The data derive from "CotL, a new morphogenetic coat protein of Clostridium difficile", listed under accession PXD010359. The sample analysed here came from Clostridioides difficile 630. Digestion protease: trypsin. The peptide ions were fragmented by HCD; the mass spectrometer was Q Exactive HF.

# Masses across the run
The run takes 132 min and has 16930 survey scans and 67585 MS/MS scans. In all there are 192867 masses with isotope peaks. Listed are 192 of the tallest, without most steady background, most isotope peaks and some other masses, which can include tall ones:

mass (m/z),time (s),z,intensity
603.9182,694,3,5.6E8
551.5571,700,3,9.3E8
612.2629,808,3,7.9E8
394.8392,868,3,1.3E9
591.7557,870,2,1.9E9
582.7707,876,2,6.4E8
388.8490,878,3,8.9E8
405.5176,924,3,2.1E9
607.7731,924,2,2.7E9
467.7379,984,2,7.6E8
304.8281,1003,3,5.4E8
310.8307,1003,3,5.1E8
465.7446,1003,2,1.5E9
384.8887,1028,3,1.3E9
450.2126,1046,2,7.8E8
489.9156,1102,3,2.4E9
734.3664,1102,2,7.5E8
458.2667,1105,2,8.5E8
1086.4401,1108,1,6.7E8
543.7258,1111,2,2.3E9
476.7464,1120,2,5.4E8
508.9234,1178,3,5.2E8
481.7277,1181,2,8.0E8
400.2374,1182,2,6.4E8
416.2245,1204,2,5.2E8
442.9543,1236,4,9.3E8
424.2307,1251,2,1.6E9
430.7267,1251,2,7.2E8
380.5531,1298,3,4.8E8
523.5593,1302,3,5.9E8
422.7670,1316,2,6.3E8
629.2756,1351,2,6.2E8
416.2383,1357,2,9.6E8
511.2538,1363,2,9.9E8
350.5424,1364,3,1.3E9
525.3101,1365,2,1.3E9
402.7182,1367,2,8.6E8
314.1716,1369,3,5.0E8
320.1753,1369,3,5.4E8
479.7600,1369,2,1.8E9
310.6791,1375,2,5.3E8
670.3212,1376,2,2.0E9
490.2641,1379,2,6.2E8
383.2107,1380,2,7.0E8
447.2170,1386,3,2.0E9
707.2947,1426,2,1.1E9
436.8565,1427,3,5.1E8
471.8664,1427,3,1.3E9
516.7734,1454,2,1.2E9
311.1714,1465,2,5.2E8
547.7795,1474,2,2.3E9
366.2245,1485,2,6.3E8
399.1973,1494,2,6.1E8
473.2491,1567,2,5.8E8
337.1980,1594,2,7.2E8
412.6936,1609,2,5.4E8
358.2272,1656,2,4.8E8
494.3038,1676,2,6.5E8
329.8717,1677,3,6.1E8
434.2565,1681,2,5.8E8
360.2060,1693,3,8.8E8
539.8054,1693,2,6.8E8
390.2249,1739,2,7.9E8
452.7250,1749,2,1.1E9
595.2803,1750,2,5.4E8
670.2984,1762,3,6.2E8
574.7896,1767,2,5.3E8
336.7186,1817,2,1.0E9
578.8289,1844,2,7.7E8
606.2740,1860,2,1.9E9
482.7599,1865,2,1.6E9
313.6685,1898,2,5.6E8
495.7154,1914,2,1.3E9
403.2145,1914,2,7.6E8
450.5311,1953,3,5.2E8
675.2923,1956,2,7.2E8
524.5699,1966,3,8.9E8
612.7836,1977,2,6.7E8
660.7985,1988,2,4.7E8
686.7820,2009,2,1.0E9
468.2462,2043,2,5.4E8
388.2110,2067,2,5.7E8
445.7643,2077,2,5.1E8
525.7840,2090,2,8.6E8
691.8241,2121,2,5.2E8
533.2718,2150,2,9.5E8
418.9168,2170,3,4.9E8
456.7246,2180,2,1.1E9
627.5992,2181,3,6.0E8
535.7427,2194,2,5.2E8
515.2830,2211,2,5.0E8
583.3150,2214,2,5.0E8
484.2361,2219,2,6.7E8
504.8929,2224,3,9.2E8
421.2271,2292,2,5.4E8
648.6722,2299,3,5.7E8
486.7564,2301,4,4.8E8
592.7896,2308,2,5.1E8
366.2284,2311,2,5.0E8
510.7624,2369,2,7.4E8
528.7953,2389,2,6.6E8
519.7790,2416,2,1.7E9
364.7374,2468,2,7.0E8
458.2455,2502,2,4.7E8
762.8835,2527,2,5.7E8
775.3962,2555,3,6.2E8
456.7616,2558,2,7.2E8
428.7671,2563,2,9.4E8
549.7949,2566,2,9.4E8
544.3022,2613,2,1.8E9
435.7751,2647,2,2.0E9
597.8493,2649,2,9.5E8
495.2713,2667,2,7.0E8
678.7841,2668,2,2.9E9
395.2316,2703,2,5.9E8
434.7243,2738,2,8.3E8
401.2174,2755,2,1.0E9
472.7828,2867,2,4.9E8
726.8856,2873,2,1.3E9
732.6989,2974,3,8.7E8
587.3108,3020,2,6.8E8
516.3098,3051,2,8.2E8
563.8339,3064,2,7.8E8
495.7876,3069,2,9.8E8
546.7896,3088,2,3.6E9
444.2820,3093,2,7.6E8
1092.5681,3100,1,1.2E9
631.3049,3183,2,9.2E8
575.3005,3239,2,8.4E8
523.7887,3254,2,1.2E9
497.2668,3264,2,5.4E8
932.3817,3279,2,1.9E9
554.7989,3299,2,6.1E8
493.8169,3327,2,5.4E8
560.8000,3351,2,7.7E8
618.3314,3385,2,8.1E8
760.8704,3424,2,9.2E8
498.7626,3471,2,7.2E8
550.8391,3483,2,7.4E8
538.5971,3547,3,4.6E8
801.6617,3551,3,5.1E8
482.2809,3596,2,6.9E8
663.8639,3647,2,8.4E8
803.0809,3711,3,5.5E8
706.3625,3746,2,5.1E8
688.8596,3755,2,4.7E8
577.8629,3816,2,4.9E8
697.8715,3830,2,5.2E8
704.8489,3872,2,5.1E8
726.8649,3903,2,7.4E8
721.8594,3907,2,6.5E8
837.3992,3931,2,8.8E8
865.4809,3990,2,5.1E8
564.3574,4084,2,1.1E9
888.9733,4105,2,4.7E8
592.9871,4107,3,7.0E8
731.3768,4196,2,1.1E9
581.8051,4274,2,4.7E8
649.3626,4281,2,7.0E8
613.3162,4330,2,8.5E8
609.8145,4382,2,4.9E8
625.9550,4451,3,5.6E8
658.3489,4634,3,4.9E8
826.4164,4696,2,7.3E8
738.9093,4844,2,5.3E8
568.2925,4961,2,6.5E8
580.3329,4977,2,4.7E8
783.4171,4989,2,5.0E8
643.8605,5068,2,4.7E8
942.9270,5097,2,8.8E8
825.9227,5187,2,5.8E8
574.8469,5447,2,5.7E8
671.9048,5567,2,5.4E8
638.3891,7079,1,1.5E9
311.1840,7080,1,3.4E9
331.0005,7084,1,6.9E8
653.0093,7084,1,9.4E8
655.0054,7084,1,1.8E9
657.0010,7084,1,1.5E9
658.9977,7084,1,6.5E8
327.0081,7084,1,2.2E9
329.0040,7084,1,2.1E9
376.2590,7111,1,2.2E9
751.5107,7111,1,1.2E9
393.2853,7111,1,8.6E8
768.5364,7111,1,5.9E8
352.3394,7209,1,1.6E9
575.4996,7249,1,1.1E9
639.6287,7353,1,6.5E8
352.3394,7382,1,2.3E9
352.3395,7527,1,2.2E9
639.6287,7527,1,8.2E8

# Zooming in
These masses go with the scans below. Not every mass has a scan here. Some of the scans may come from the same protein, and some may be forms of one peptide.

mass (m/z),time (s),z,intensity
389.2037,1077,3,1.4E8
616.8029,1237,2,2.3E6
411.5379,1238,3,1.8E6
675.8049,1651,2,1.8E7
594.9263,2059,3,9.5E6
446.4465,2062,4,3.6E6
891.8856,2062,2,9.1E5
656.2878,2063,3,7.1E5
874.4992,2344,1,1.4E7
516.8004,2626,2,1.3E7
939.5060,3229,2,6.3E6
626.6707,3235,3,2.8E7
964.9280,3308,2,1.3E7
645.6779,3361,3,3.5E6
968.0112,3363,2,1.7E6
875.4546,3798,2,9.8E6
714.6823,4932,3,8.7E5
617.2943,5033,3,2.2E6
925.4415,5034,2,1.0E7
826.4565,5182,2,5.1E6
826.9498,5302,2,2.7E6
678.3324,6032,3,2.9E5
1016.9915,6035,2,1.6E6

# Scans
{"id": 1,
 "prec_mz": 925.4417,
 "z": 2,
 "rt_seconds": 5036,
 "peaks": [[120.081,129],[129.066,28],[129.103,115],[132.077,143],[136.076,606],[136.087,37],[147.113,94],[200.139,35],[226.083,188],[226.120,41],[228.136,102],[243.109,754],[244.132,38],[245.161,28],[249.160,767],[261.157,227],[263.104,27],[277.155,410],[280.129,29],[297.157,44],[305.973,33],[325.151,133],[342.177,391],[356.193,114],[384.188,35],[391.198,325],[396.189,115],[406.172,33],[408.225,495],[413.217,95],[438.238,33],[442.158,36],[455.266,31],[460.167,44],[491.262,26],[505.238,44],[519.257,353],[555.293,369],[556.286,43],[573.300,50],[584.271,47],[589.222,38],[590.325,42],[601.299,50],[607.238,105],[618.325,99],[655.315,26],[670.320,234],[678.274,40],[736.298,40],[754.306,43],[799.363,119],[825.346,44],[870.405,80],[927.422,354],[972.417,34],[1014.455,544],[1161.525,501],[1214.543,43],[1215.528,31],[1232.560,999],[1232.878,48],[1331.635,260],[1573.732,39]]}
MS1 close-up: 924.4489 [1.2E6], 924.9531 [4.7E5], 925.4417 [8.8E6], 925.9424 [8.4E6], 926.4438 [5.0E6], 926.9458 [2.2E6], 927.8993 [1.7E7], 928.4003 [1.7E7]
Rank 1: YINQVAFSGAEDFFNK [near certain, 99%]
Peak assignments:
120.081 → imm. F
129.066 → internal-GA
129.103 → y1-H2O
136.076 → imm. Y
147.113 → y1
200.139 → internal-IN-CO
228.136 → internal-IN
243.109 → internal-NQ
244.132 → y2-NH3
249.160 → a2
261.157 → y2
263.104 → internal-DF
277.155 → b2
342.177 → internal-NQV
356.193 → internal-INQ
391.198 → b3
408.225 → y3
413.217 → internal-NQVA
491.262 → a4
519.257 → b4
555.293 → y4
601.299 → b5-NH3
618.325 → b5
670.320 → y5
799.363 → y6
870.405 → y7
927.422 → y8
1014.455 → y9
1161.525 → y10
1214.543 → y11-H2O
1215.528 → y11-NH3
1232.560 → y11
1331.635 → y12
1573.732 → y14

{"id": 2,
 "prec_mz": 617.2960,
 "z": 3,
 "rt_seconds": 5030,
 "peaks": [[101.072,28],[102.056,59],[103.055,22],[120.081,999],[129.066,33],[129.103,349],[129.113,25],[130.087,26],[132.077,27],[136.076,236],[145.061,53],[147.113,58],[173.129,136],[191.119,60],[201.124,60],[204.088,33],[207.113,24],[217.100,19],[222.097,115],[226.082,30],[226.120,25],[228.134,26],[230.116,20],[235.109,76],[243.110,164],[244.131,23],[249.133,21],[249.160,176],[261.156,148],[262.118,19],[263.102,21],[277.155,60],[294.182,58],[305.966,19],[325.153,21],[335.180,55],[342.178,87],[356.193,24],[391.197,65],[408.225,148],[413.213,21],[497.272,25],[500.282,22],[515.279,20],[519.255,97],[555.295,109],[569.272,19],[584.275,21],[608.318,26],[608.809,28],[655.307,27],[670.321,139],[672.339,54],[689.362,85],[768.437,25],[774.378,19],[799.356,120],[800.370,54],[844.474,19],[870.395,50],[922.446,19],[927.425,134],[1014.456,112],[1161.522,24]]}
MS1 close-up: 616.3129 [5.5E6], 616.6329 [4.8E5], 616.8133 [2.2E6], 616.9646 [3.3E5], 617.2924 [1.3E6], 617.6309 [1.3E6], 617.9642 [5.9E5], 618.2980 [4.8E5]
Same neutral mass as scan 1, at another charge and at about the same time. Shared peaks include scan 1's y3, y4, y5, y6, y7, y8, y9 and y10.
Rank 1: YINQVAFSGAEDFFNK [near certain, 99%]
Peak assignments:
101.072 → imm. Q
102.056 → imm. E
120.081 → imm. F
129.066 → internal-GA
129.103 → y1-H2O
130.087 → y1-NH3
136.076 → imm. Y
145.061 → internal-SG
147.113 → y1
207.113 → internal-FS-CO
228.134 → internal-IN
235.109 → internal-FS
243.110 → internal-NQ
244.131 → y2-NH3
249.160 → a2
261.156 → y2
262.118 → internal-FN
263.102 → internal-DF
277.155 → b2
342.178 → internal-NQV
356.193 → internal-INQ
391.197 → b3
408.225 → y3
413.213 → internal-NQVA
519.255 → b4
555.295 → y4
670.321 → y5
672.339 → b6-NH3
689.362 → b6
799.356 → y6
870.395 → y7
927.425 → y8
1014.456 → y9
1161.522 → y10

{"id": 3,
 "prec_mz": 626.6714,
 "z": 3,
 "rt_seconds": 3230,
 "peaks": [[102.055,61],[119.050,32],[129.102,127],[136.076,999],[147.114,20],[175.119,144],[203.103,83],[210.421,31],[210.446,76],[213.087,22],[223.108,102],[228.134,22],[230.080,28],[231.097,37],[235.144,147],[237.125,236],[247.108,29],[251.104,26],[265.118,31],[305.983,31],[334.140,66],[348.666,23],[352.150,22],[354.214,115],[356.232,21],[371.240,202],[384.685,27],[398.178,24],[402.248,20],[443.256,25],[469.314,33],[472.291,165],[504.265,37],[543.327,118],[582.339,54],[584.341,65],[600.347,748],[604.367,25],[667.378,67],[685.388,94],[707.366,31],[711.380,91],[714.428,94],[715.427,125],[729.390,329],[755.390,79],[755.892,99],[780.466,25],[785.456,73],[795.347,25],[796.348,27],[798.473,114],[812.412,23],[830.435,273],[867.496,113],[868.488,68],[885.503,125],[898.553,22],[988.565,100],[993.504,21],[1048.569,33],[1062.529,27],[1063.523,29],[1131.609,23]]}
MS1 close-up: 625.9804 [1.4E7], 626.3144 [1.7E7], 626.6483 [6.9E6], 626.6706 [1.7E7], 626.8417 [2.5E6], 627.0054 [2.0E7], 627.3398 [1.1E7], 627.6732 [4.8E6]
Rank 1: KVQIDTLSYTEGATPVR [near certain, 99%]
Peak assignments:
102.055 → imm. E
136.076 → imm. Y
175.119 → y1
203.103 → internal-TE-CO
213.087 → internal-TE-H2O
223.108 → internal-SY-CO
228.134 → y4-NH3^2+
231.097 → internal-TE
237.125 → internal-YT-CO
247.108 → internal-YT-H2O
251.104 → internal-SY
265.118 → internal-YT
334.140 → internal-SYT-H2O
352.150 → internal-SYT
354.214 → y3-NH3
356.232 → b3
371.240 → y3
443.256 → b8^2+
469.314 → b4
472.291 → y4
543.327 → y5
582.339 → y6-H2O
584.341 → b5
600.347 → y6
667.378 → b6-H2O
685.388 → b6
711.380 → y7-H2O
729.390 → y7
780.466 → b7-H2O
798.473 → b7
830.435 → y8
867.496 → b8-H2O
885.503 → b8
993.504 → y9
1048.569 → b9
1062.529 → y10-H2O
1063.523 → y10-H2O M+1
1131.609 → b10-H2O

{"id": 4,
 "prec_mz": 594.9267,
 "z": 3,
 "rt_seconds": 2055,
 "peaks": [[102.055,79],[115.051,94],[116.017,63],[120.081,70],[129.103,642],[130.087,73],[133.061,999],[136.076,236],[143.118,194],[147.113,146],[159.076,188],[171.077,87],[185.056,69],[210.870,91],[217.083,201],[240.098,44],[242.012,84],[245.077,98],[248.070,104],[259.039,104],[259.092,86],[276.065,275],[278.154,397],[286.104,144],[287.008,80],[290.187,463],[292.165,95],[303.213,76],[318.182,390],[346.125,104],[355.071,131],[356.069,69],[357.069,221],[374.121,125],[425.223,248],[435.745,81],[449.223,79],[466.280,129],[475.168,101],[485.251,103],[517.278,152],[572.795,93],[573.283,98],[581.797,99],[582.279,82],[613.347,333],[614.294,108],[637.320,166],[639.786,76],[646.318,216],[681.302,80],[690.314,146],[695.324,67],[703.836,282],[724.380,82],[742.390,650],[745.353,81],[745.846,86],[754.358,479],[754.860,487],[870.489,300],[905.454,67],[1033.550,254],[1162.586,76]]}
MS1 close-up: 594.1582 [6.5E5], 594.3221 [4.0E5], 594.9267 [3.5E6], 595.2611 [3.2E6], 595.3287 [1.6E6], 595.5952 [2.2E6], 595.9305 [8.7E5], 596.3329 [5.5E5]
Rank 1: DC[Carbamidomethyl]TDEEYKEFYRK [near certain, 99%]
Peak assignments:
102.055 → imm. E
120.081 → imm. F
129.103 → y1-H2O
130.087 → y1-NH3
136.076 → imm. Y
147.113 → y1
217.083 → internal-TD
245.077 → internal-DE
248.070 → a2
259.092 → internal-EE
276.065 → b2
292.165 → internal-YK
303.213 → y2
346.125 → internal-TDE
374.121 → internal-DEE
435.745 → y6^2+
466.280 → y3
475.168 → internal-TDEE
517.278 → y7^2+
572.795 → y8-H2O^2+
573.283 → y8-NH3^2+
581.797 → y8^2+
613.347 → y4
637.320 → y9-H2O^2+
646.318 → y9^2+
695.324 → y10-NH3^2+
703.836 → y10^2+
724.380 → y5-H2O
742.390 → y5
745.353 → y11-H2O^2+
745.846 → y11-NH3^2+
754.358 → y11^2+
754.860 → y11^2+ M+1
870.489 → y6
1033.550 → y7
1162.586 → y8

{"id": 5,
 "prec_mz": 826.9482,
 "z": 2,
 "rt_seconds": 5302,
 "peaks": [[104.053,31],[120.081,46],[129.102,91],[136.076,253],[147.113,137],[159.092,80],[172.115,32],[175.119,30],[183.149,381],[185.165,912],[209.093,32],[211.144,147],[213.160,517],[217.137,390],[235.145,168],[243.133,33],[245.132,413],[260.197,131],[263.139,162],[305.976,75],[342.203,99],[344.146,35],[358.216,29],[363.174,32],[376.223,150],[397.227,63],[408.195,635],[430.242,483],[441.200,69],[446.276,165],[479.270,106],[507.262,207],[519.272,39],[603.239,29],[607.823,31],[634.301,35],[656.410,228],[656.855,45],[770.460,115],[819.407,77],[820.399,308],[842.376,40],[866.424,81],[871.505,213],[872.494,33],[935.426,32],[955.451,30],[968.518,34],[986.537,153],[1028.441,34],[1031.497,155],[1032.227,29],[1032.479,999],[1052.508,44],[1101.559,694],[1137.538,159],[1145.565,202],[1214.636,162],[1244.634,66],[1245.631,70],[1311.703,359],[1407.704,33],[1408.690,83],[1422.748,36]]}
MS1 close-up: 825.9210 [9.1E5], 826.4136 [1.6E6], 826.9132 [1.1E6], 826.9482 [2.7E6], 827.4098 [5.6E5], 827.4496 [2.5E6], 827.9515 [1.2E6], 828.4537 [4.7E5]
Rank 1: VIEPLN[Deamidated]DTNPLWLK [near certain, 99%]
Peak assignments:
129.102 → y1-H2O
147.113 → y1
159.092 → imm. W
185.165 → a2
213.160 → b2
260.197 → y2
342.203 → b3
344.146 → internal-LN[Deamidated]D
441.200 → internal-PLN[Deamidated]D
446.276 → y3
607.823 → y10^2+
656.410 → y5
770.460 → y6
866.424 → b8-NH3
871.505 → y7
968.518 → y8-H2O
986.537 → y8
1101.559 → y9
1214.636 → y10
1311.703 → y11

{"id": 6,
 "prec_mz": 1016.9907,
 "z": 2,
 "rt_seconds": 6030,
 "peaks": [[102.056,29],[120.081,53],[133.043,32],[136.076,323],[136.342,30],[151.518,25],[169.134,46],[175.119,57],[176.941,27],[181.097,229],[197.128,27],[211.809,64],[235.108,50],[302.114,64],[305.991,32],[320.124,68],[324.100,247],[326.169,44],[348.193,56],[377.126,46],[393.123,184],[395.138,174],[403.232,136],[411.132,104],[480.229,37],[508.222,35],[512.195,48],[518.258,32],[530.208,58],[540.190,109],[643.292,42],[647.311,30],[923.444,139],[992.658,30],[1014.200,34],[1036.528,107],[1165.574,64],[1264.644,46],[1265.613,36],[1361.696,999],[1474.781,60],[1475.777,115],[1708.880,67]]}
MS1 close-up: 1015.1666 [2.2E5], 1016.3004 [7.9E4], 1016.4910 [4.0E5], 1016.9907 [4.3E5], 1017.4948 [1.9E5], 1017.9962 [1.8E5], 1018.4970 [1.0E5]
Rank 1: YC[Carbamidomethyl]SFLPVEIYLEDVER selected as M+1 [near certain, 99%]
Peak assignments:
102.056 → imm. E
120.081 → imm. F
133.043 → imm. C(cam)
136.076 → imm. Y
169.134 → internal-PV-CO
175.119 → y1
197.128 → internal-PV
235.108 → internal-SF
324.100 → b2
326.169 → internal-PVE
348.193 → internal-SFL
377.126 → internal-C[Carbamidomethyl]SF-H2O
393.123 → b3-H2O
395.138 → internal-C[Carbamidomethyl]SF
403.232 → y3
411.132 → b3
508.222 → internal-C[Carbamidomethyl]SFL
518.258 → y4
540.190 → b4-H2O
923.444 → y7
1036.528 → y8
1165.574 → y9
1264.644 → y10
1361.696 → y11
1474.781 → y12
1475.777 → y12 M+1
1708.880 → y14

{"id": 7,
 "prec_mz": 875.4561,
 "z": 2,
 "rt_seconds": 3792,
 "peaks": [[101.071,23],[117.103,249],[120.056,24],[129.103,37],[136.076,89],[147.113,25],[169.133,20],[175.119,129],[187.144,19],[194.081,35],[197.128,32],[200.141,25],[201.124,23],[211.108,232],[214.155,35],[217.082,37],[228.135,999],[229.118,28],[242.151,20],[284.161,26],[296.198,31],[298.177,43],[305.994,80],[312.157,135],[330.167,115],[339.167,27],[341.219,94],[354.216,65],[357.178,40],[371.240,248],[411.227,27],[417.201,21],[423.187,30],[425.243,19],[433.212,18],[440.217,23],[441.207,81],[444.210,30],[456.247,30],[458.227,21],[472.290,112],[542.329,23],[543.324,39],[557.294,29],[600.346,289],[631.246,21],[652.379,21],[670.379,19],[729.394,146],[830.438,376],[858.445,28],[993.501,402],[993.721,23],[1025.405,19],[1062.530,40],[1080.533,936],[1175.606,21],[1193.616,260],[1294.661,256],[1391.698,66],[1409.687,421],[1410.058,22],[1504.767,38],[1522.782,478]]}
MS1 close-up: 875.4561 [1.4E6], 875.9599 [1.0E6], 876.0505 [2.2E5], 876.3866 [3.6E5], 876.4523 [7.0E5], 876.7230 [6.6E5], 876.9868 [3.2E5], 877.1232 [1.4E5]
Relative to scan 3, this peptide measures about 128.09 Da lighter. The peaks in common include that scan's y1, y3, y4, y5, y6, y7, y8 and y9. Shifted by that mass: scan 3's b3 to 228.135 (b2 here), b4 to 341.219 (b3 here), b5 to 456.247 (b4 here), b6 to 557.294 (b5 here), b7 to 670.379 (b6 here).
Rank 1: VQIDTLSYTEGATPVR [near certain, 99%]
Peak assignments:
101.071 → imm. Q
136.076 → imm. Y
169.133 → internal-PV-CO
175.119 → y1
197.128 → internal-PV
200.141 → a2
201.124 → internal-LS
211.108 → b2-NH3
214.155 → internal-QI-CO
217.082 → internal-DT
228.135 → b2
229.118 → internal-ID
242.151 → internal-QI
298.177 → internal-TPV
312.157 → internal-IDT-H2O
330.167 → internal-IDT
341.219 → b3
354.216 → y3-NH3
357.178 → internal-QID
371.240 → y3
417.201 → internal-DTLS
456.247 → b4
458.227 → internal-QIDT
472.290 → y4
543.324 → y5
557.294 → b5
600.346 → y6
670.379 → b6
729.394 → y7
830.438 → y8
993.501 → y9
1062.530 → y10-H2O
1080.533 → y10
1175.606 → y11-H2O
1193.616 → y11
1294.661 → y12
1391.698 → y13-H2O
1409.687 → y13
1504.767 → y14-H2O
1522.782 → y14

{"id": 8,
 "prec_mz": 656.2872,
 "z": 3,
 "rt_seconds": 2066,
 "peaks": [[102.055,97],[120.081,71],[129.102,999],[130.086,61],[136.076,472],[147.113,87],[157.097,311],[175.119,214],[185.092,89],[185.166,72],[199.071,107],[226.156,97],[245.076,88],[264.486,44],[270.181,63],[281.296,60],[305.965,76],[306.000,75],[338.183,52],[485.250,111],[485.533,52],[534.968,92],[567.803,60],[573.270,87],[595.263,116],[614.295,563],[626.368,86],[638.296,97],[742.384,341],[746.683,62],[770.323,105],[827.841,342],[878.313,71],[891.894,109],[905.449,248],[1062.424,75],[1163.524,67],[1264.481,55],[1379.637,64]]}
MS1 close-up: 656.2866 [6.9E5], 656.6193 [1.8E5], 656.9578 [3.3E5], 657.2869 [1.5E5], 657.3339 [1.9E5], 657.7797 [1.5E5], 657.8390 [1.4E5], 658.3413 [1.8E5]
Rank 1: SPKDC[Carbamidomethyl]TDEEYKEFYR [near certain, 99%]
Peak assignments:
102.055 → imm. E
120.081 → imm. F
136.076 → imm. Y
157.097 → b3^2+
175.119 → y1
185.092 → b2
226.156 → internal-PK
245.076 → internal-DE
338.183 → y2
485.250 → y3
573.270 → y8-H2O^2+
614.295 → y4
742.384 → y5
770.323 → y11^2+
827.841 → y12^2+
891.894 → y13^2+
905.449 → y6
1062.424 → b9
1163.524 → y8

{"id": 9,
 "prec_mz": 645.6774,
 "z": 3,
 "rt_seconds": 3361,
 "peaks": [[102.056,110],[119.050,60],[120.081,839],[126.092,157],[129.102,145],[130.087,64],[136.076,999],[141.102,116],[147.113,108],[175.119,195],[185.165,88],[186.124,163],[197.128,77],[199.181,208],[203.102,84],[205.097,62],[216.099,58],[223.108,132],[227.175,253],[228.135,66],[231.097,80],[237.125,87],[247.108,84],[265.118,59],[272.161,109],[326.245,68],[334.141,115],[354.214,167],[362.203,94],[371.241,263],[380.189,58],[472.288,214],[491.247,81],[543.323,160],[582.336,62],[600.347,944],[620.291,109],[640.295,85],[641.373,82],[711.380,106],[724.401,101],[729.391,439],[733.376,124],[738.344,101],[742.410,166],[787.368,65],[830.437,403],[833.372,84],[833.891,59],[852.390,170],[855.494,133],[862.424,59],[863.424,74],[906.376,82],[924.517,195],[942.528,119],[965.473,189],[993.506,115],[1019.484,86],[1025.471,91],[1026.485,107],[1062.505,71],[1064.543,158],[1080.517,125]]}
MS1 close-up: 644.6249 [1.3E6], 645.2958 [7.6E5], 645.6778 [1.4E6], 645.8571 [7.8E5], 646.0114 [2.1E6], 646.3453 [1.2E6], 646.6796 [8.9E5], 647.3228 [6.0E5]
Rank 1: K[Carbamidomethyl]VQIDTLSYTEGATPVR [long shot, 30%]; alternatively [Carbamidomethyl]-KVQIDTLSYTEGATPVR [long shot, 15%]; alternatively KVQID[Carbamidomethyl]TLSYTEGATPVR [long shot, 10%]
The site of the modification is ambiguous.
Peak assignments under the best match:
102.056 → imm. E
136.076 → imm. Y
175.119 → y1
186.124 → y3^2+
197.128 → internal-PV
203.102 → internal-TE-CO
228.135 → y4-NH3^2+
231.097 → internal-TE
237.125 → internal-YT-CO
247.108 → internal-YT-H2O
265.118 → internal-YT
354.214 → y3-NH3
371.241 → y3
472.288 → y4
543.323 → y5
582.336 → y6-H2O
600.347 → y6
711.380 → y7-H2O
724.401 → b6-H2O
729.391 → y7
742.410 → b6
830.437 → y8
855.494 → b7
924.517 → b8-H2O
942.528 → b8
993.506 → y9

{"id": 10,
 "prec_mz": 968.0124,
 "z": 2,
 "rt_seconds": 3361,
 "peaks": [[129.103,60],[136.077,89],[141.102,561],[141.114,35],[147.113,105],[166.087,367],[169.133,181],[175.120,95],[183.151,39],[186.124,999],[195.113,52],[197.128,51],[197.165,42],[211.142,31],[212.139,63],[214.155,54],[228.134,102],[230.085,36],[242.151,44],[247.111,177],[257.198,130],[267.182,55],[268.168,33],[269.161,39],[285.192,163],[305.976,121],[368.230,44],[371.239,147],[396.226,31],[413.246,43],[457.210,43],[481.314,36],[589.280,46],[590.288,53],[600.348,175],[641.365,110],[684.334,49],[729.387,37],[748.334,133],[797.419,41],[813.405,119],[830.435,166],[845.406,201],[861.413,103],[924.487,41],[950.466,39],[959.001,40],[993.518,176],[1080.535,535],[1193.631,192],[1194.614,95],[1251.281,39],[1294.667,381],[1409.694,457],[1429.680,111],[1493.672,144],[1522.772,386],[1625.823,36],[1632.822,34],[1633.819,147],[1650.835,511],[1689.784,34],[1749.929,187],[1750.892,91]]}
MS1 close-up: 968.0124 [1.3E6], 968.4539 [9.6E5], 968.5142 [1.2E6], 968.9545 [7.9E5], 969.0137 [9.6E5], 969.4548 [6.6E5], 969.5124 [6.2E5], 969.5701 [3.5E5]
Relative to scan 3, the neutral mass is about 57.02 Da heavier. Shared peaks include that scan's y1, y3, y6, y7, y8 and y9. Moved by the same mass: that scan's b3 to 413.246, b5 to 641.365.
Rank 1: [Carbamidomethyl]-KVQIDTLSYTEGATPVR [toss-up, 60%]; alternatively K[Carbamidomethyl]VQIDTLSYTEGATPVR [long shot, 30%]
The site of the modification is ambiguous.
Peak assignments under the best match:
136.077 → imm. Y
169.133 → internal-PV-CO
175.120 → y1
186.124 → b1
197.128 → internal-PV
214.155 → internal-QI-CO
228.134 → internal-VQ
242.151 → internal-QI
257.198 → a2
267.182 → b2-H2O
268.168 → b2-NH3
285.192 → b2
371.239 → y3
396.226 → b3-NH3
413.246 → b3
600.348 → y6
641.365 → b5
729.387 → y7
813.405 → y8-NH3
830.435 → y8
959.001 → parent-H2O^2+
993.518 → y9
1080.535 → y10
1193.631 → y11
1294.667 → y12
1409.694 → y13
1522.772 → y14
1632.822 → y15-H2O
1633.819 → y15-NH3
1650.835 → y15
1749.929 → y16

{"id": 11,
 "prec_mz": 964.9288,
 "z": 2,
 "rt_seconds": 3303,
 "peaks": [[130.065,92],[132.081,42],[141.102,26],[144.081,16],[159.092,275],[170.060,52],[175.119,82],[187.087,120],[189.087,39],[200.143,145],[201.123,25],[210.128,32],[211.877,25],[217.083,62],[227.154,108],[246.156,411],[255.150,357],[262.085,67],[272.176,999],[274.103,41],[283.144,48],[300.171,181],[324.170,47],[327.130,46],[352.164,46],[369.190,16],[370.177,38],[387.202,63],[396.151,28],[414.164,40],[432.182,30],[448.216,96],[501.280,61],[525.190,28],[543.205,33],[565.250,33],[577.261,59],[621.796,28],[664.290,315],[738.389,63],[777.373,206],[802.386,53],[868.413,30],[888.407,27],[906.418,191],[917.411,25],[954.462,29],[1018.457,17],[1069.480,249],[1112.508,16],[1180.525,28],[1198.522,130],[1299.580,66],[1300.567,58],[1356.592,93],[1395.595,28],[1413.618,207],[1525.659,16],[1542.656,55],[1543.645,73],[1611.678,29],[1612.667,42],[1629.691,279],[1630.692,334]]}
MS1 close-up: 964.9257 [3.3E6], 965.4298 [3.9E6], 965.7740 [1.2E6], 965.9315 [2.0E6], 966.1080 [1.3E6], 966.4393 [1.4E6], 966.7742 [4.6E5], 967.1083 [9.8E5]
Rank 1: WISEGGTEYEISESDAR [near certain, 99%]
Peak assignments:
159.092 → imm. W
175.119 → y1
189.087 → internal-SE-CO
201.123 → internal-IS
217.083 → internal-SE
246.156 → y2
272.176 → a2
274.103 → internal-SEG
300.171 → b2
369.190 → b3-H2O
387.202 → b3
448.216 → y4
577.261 → y5
664.290 → y6
777.373 → y7
888.407 → y8-H2O
906.418 → y8
1069.480 → y9
1198.522 → y10
1299.580 → y11
1356.592 → y12
1395.595 → y13-H2O
1413.618 → y13
1542.656 → y14
1611.678 → y15-H2O
1612.667 → y15-NH3
1629.691 → y15
1630.692 → y15 M+1

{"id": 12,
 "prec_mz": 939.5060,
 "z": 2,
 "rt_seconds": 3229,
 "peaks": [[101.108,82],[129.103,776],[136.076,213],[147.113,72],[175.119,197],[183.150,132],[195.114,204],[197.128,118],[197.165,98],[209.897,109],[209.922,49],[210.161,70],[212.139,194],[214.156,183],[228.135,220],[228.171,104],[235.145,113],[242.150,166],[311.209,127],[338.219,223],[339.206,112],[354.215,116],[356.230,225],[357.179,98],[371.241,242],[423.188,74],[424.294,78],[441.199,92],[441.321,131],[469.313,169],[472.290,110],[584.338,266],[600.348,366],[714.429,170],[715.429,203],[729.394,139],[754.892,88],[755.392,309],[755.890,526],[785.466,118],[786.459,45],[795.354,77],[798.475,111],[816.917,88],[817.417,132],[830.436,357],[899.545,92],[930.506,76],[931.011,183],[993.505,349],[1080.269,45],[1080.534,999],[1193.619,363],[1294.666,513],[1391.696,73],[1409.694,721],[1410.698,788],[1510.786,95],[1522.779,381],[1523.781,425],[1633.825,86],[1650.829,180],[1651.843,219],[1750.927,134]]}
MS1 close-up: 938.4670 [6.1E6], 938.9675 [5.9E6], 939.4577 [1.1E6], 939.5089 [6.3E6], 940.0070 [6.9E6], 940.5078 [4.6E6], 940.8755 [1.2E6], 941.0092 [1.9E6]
Same neutral mass as scan 3, at another charge and at about the same time. Recurring here: scan 3's b7, y1, y3, y4, y6, y7, y8 and y9.
Rank 1: KVQIDTLSYTEGATPVR [near certain, 99%]
Peak assignments:
101.108 → a1
136.076 → imm. Y
175.119 → y1
197.128 → internal-PV
210.161 → b2-H2O
214.156 → internal-QI-CO
228.135 → internal-VQ
228.171 → b2
242.150 → internal-QI
338.219 → b3-H2O
339.206 → b3-NH3
354.215 → y3-NH3
356.230 → b3
357.179 → internal-QID
371.241 → y3
441.321 → a4
469.313 → b4
472.290 → y4
584.338 → b5
600.348 → y6
729.394 → y7
798.475 → b7
816.917 → y15-H2O^2+
817.417 → y15-H2O^2+ M+1
830.436 → y8
930.506 → parent-H2O^2+
993.505 → y9
1080.534 → y10
1193.619 → y11
1294.666 → y12
1409.694 → y13
1410.698 → y13 M+1
1522.779 → y14
1523.781 → y14 M+1
1650.829 → y15
1651.843 → y15 M+1

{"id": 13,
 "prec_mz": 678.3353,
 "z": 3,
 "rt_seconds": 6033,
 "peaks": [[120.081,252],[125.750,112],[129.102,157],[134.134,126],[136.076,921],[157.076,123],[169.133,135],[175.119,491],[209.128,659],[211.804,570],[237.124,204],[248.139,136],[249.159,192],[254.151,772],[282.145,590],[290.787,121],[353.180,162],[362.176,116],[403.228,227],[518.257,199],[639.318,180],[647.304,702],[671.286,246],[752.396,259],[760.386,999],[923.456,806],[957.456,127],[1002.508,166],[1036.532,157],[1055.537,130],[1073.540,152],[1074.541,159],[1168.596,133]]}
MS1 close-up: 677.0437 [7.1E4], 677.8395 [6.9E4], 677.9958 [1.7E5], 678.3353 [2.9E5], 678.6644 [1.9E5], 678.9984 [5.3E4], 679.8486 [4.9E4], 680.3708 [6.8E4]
Rank 1: YC[Carbamidomethyl]SFLPVEIYLEDVER selected as M+1 [very likely, 90%]
Peak assignments:
120.081 → imm. F
136.076 → imm. Y
175.119 → y1
403.228 → y3
518.257 → y4
647.304 → y5
671.286 → b5
760.386 → y6
923.456 → y7
1036.532 → y8

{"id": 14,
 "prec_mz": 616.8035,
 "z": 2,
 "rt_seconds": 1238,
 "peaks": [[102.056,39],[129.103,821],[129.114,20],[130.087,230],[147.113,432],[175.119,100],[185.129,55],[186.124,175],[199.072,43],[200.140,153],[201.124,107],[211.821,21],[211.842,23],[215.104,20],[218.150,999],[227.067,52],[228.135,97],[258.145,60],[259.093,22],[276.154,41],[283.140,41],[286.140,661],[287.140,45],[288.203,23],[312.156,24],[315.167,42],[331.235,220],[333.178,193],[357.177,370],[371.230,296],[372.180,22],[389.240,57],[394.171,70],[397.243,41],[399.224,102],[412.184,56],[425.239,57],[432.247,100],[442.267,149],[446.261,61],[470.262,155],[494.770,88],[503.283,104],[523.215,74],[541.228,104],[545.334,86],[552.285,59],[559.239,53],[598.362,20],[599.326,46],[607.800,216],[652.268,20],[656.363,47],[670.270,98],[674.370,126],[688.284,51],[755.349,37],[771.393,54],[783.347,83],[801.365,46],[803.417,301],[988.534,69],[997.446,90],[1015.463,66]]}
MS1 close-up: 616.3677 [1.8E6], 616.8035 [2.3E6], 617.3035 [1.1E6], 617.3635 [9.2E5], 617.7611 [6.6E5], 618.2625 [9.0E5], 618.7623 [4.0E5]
Rank 1: EDGKEEIVDAK [near certain, 99%]
Peak assignments:
102.056 → a1
129.103 → y1-H2O
130.087 → y1-NH3
147.113 → y1
186.124 → internal-GK
200.140 → y2-H2O
201.124 → y2-NH3
215.104 → internal-VD
218.150 → y2
227.067 → b2-H2O
258.145 → internal-KE
259.093 → internal-EE
286.140 → internal-VDA
315.167 → y3-H2O
333.178 → y3
372.180 → internal-EEI
399.224 → internal-IVDA
412.184 → b4-H2O
432.247 → y4
494.770 → y9^2+
541.228 → b5-H2O
545.334 → y5
552.285 → y10^2+
559.239 → b5
607.800 → parent-H2O^2+
656.363 → y6-H2O
670.270 → b6-H2O
674.370 → y6
688.284 → b6
783.347 → b7-H2O
801.365 → b7
803.417 → y7
988.534 → y9
997.446 → b9-H2O
1015.463 → b9

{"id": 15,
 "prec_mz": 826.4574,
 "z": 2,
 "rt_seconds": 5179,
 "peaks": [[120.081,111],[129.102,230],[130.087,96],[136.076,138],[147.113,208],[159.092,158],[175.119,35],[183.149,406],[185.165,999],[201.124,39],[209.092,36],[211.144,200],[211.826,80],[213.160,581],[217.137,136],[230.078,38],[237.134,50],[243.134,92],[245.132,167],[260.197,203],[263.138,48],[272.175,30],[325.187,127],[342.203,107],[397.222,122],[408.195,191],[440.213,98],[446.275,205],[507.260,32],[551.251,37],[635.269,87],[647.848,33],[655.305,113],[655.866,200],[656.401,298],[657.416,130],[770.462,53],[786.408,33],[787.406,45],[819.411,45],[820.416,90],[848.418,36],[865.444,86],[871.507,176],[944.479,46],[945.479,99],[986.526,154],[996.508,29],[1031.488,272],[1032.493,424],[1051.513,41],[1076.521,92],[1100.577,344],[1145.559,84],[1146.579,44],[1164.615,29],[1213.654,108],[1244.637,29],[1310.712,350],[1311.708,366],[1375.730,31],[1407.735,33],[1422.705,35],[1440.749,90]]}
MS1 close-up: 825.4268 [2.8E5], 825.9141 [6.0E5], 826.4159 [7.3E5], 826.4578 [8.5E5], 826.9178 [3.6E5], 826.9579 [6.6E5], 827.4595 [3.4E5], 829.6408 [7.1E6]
Compared with scan 5, the neutral mass is about 0.98 Da lighter. Recurring here: scan 5's b2, b3, y1, y2, y3, y6, y7 and y8. Moved by the same mass: scan 5's y9 to 1100.577, y10 to 1213.654, y11 to 1310.712.
Rank 1: VIEPLNDTNPLWLK [near certain, 99%]
Peak assignments:
129.102 → y1-H2O
130.087 → y1-NH3
147.113 → y1
159.092 → imm. W
183.149 → internal-PL-CO
185.165 → a2
211.144 → internal-PL
213.160 → b2
230.078 → internal-ND
243.134 → internal-IE
260.197 → y2
325.187 → internal-PLN
342.203 → b3
397.222 → internal-PLW
440.213 → internal-PLND
446.275 → y3
655.305 → internal-PLNDTN
655.866 → y11^2+
770.462 → y6
865.444 → b8-NH3
871.507 → y7
986.526 → y8
996.508 → b9
1076.521 → b10-NH3
1100.577 → y9
1213.654 → y10
1310.712 → y11
1311.708 → y11 M+1
1422.705 → y12-NH3

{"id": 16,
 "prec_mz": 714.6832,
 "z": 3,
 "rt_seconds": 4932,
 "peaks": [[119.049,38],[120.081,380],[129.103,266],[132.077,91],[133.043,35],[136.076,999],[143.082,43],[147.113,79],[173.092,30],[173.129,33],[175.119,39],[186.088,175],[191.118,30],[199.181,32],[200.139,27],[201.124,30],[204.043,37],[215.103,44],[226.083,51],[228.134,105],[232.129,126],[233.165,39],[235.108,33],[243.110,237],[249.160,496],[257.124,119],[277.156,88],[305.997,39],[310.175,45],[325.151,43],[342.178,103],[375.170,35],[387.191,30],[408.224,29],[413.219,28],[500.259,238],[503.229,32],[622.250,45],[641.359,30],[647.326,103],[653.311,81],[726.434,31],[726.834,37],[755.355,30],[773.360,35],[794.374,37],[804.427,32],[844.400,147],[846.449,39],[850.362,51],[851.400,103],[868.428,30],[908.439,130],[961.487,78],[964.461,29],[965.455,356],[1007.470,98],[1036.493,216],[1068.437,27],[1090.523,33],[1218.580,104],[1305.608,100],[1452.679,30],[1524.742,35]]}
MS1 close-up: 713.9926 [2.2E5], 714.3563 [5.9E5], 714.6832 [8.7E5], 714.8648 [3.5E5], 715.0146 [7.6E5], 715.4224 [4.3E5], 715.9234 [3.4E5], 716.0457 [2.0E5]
Rank 1: YINQVAFSGAEDFFNKYK selected as M+1 [very likely, 95%]
Peak assignments:
120.081 → imm. F
129.103 → y1-H2O
136.076 → imm. Y
147.113 → y1
200.139 → internal-IN-CO
228.134 → internal-IN
235.108 → internal-FS
243.110 → internal-NQ
249.160 → a2
277.156 → b2
310.175 → y2
342.178 → internal-NQV
653.311 → y11^2+
726.834 → y12^2+
846.449 → y6
961.487 → y7
1090.523 → y8
1218.580 → y10
1305.608 → y11
1452.679 → y12

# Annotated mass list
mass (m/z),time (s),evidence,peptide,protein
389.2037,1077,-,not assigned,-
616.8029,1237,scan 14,EDGKEEIVDAK,htpG
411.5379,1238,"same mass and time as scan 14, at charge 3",EDGKEEIVDAK,htpG
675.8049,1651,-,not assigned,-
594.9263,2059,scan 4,DC[Carbamidomethyl]TDEEYKEFYRK,htpG
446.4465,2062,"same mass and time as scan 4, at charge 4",DC[Carbamidomethyl]TDEEYKEFYRK,htpG
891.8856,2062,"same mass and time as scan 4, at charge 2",DC[Carbamidomethyl]TDEEYKEFYRK,htpG
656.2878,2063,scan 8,SPKDC[Carbamidomethyl]TDEEYKEFYR,htpG
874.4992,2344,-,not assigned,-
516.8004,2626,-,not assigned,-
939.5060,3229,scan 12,KVQIDTLSYTEGATPVR,htpG
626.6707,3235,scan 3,KVQIDTLSYTEGATPVR,htpG
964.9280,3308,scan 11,WISEGGTEYEISESDAR,htpG
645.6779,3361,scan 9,K[Carbamidomethyl]VQIDTLSYTEGATPVR (only a guess),"htpG, if the peptide is right"
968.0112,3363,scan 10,[Carbamidomethyl]-KVQIDTLSYTEGATPVR (site uncertain),htpG
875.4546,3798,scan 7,VQIDTLSYTEGATPVR,htpG
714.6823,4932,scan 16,YINQVAFSGAEDFFNKYK selected as M+1,htpG
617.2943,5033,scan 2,YINQVAFSGAEDFFNK,htpG
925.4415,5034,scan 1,YINQVAFSGAEDFFNK,htpG
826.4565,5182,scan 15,VIEPLNDTNPLWLK,htpG
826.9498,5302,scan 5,VIEPLN[Deamidated]DTNPLWLK,htpG
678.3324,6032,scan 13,YC[Carbamidomethyl]SFLPVEIYLEDVER selected as M+1,htpG
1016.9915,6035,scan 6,YC[Carbamidomethyl]SFLPVEIYLEDVER selected as M+1,htpG

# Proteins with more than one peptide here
- Scans 1, 2, 3, 4, 5, 6, 7, 8, 10, 11, 12, 13, 14, 15 and 16: 10 peptides of Heat shock protein 90 (Heat shock protein HtpG)(High temperature protein G) (htpG, Q18D10). These scans cover residues 92-109, 135-168, 199-214 and 231-271 of its 645 residues. Scan 9 may belong here too.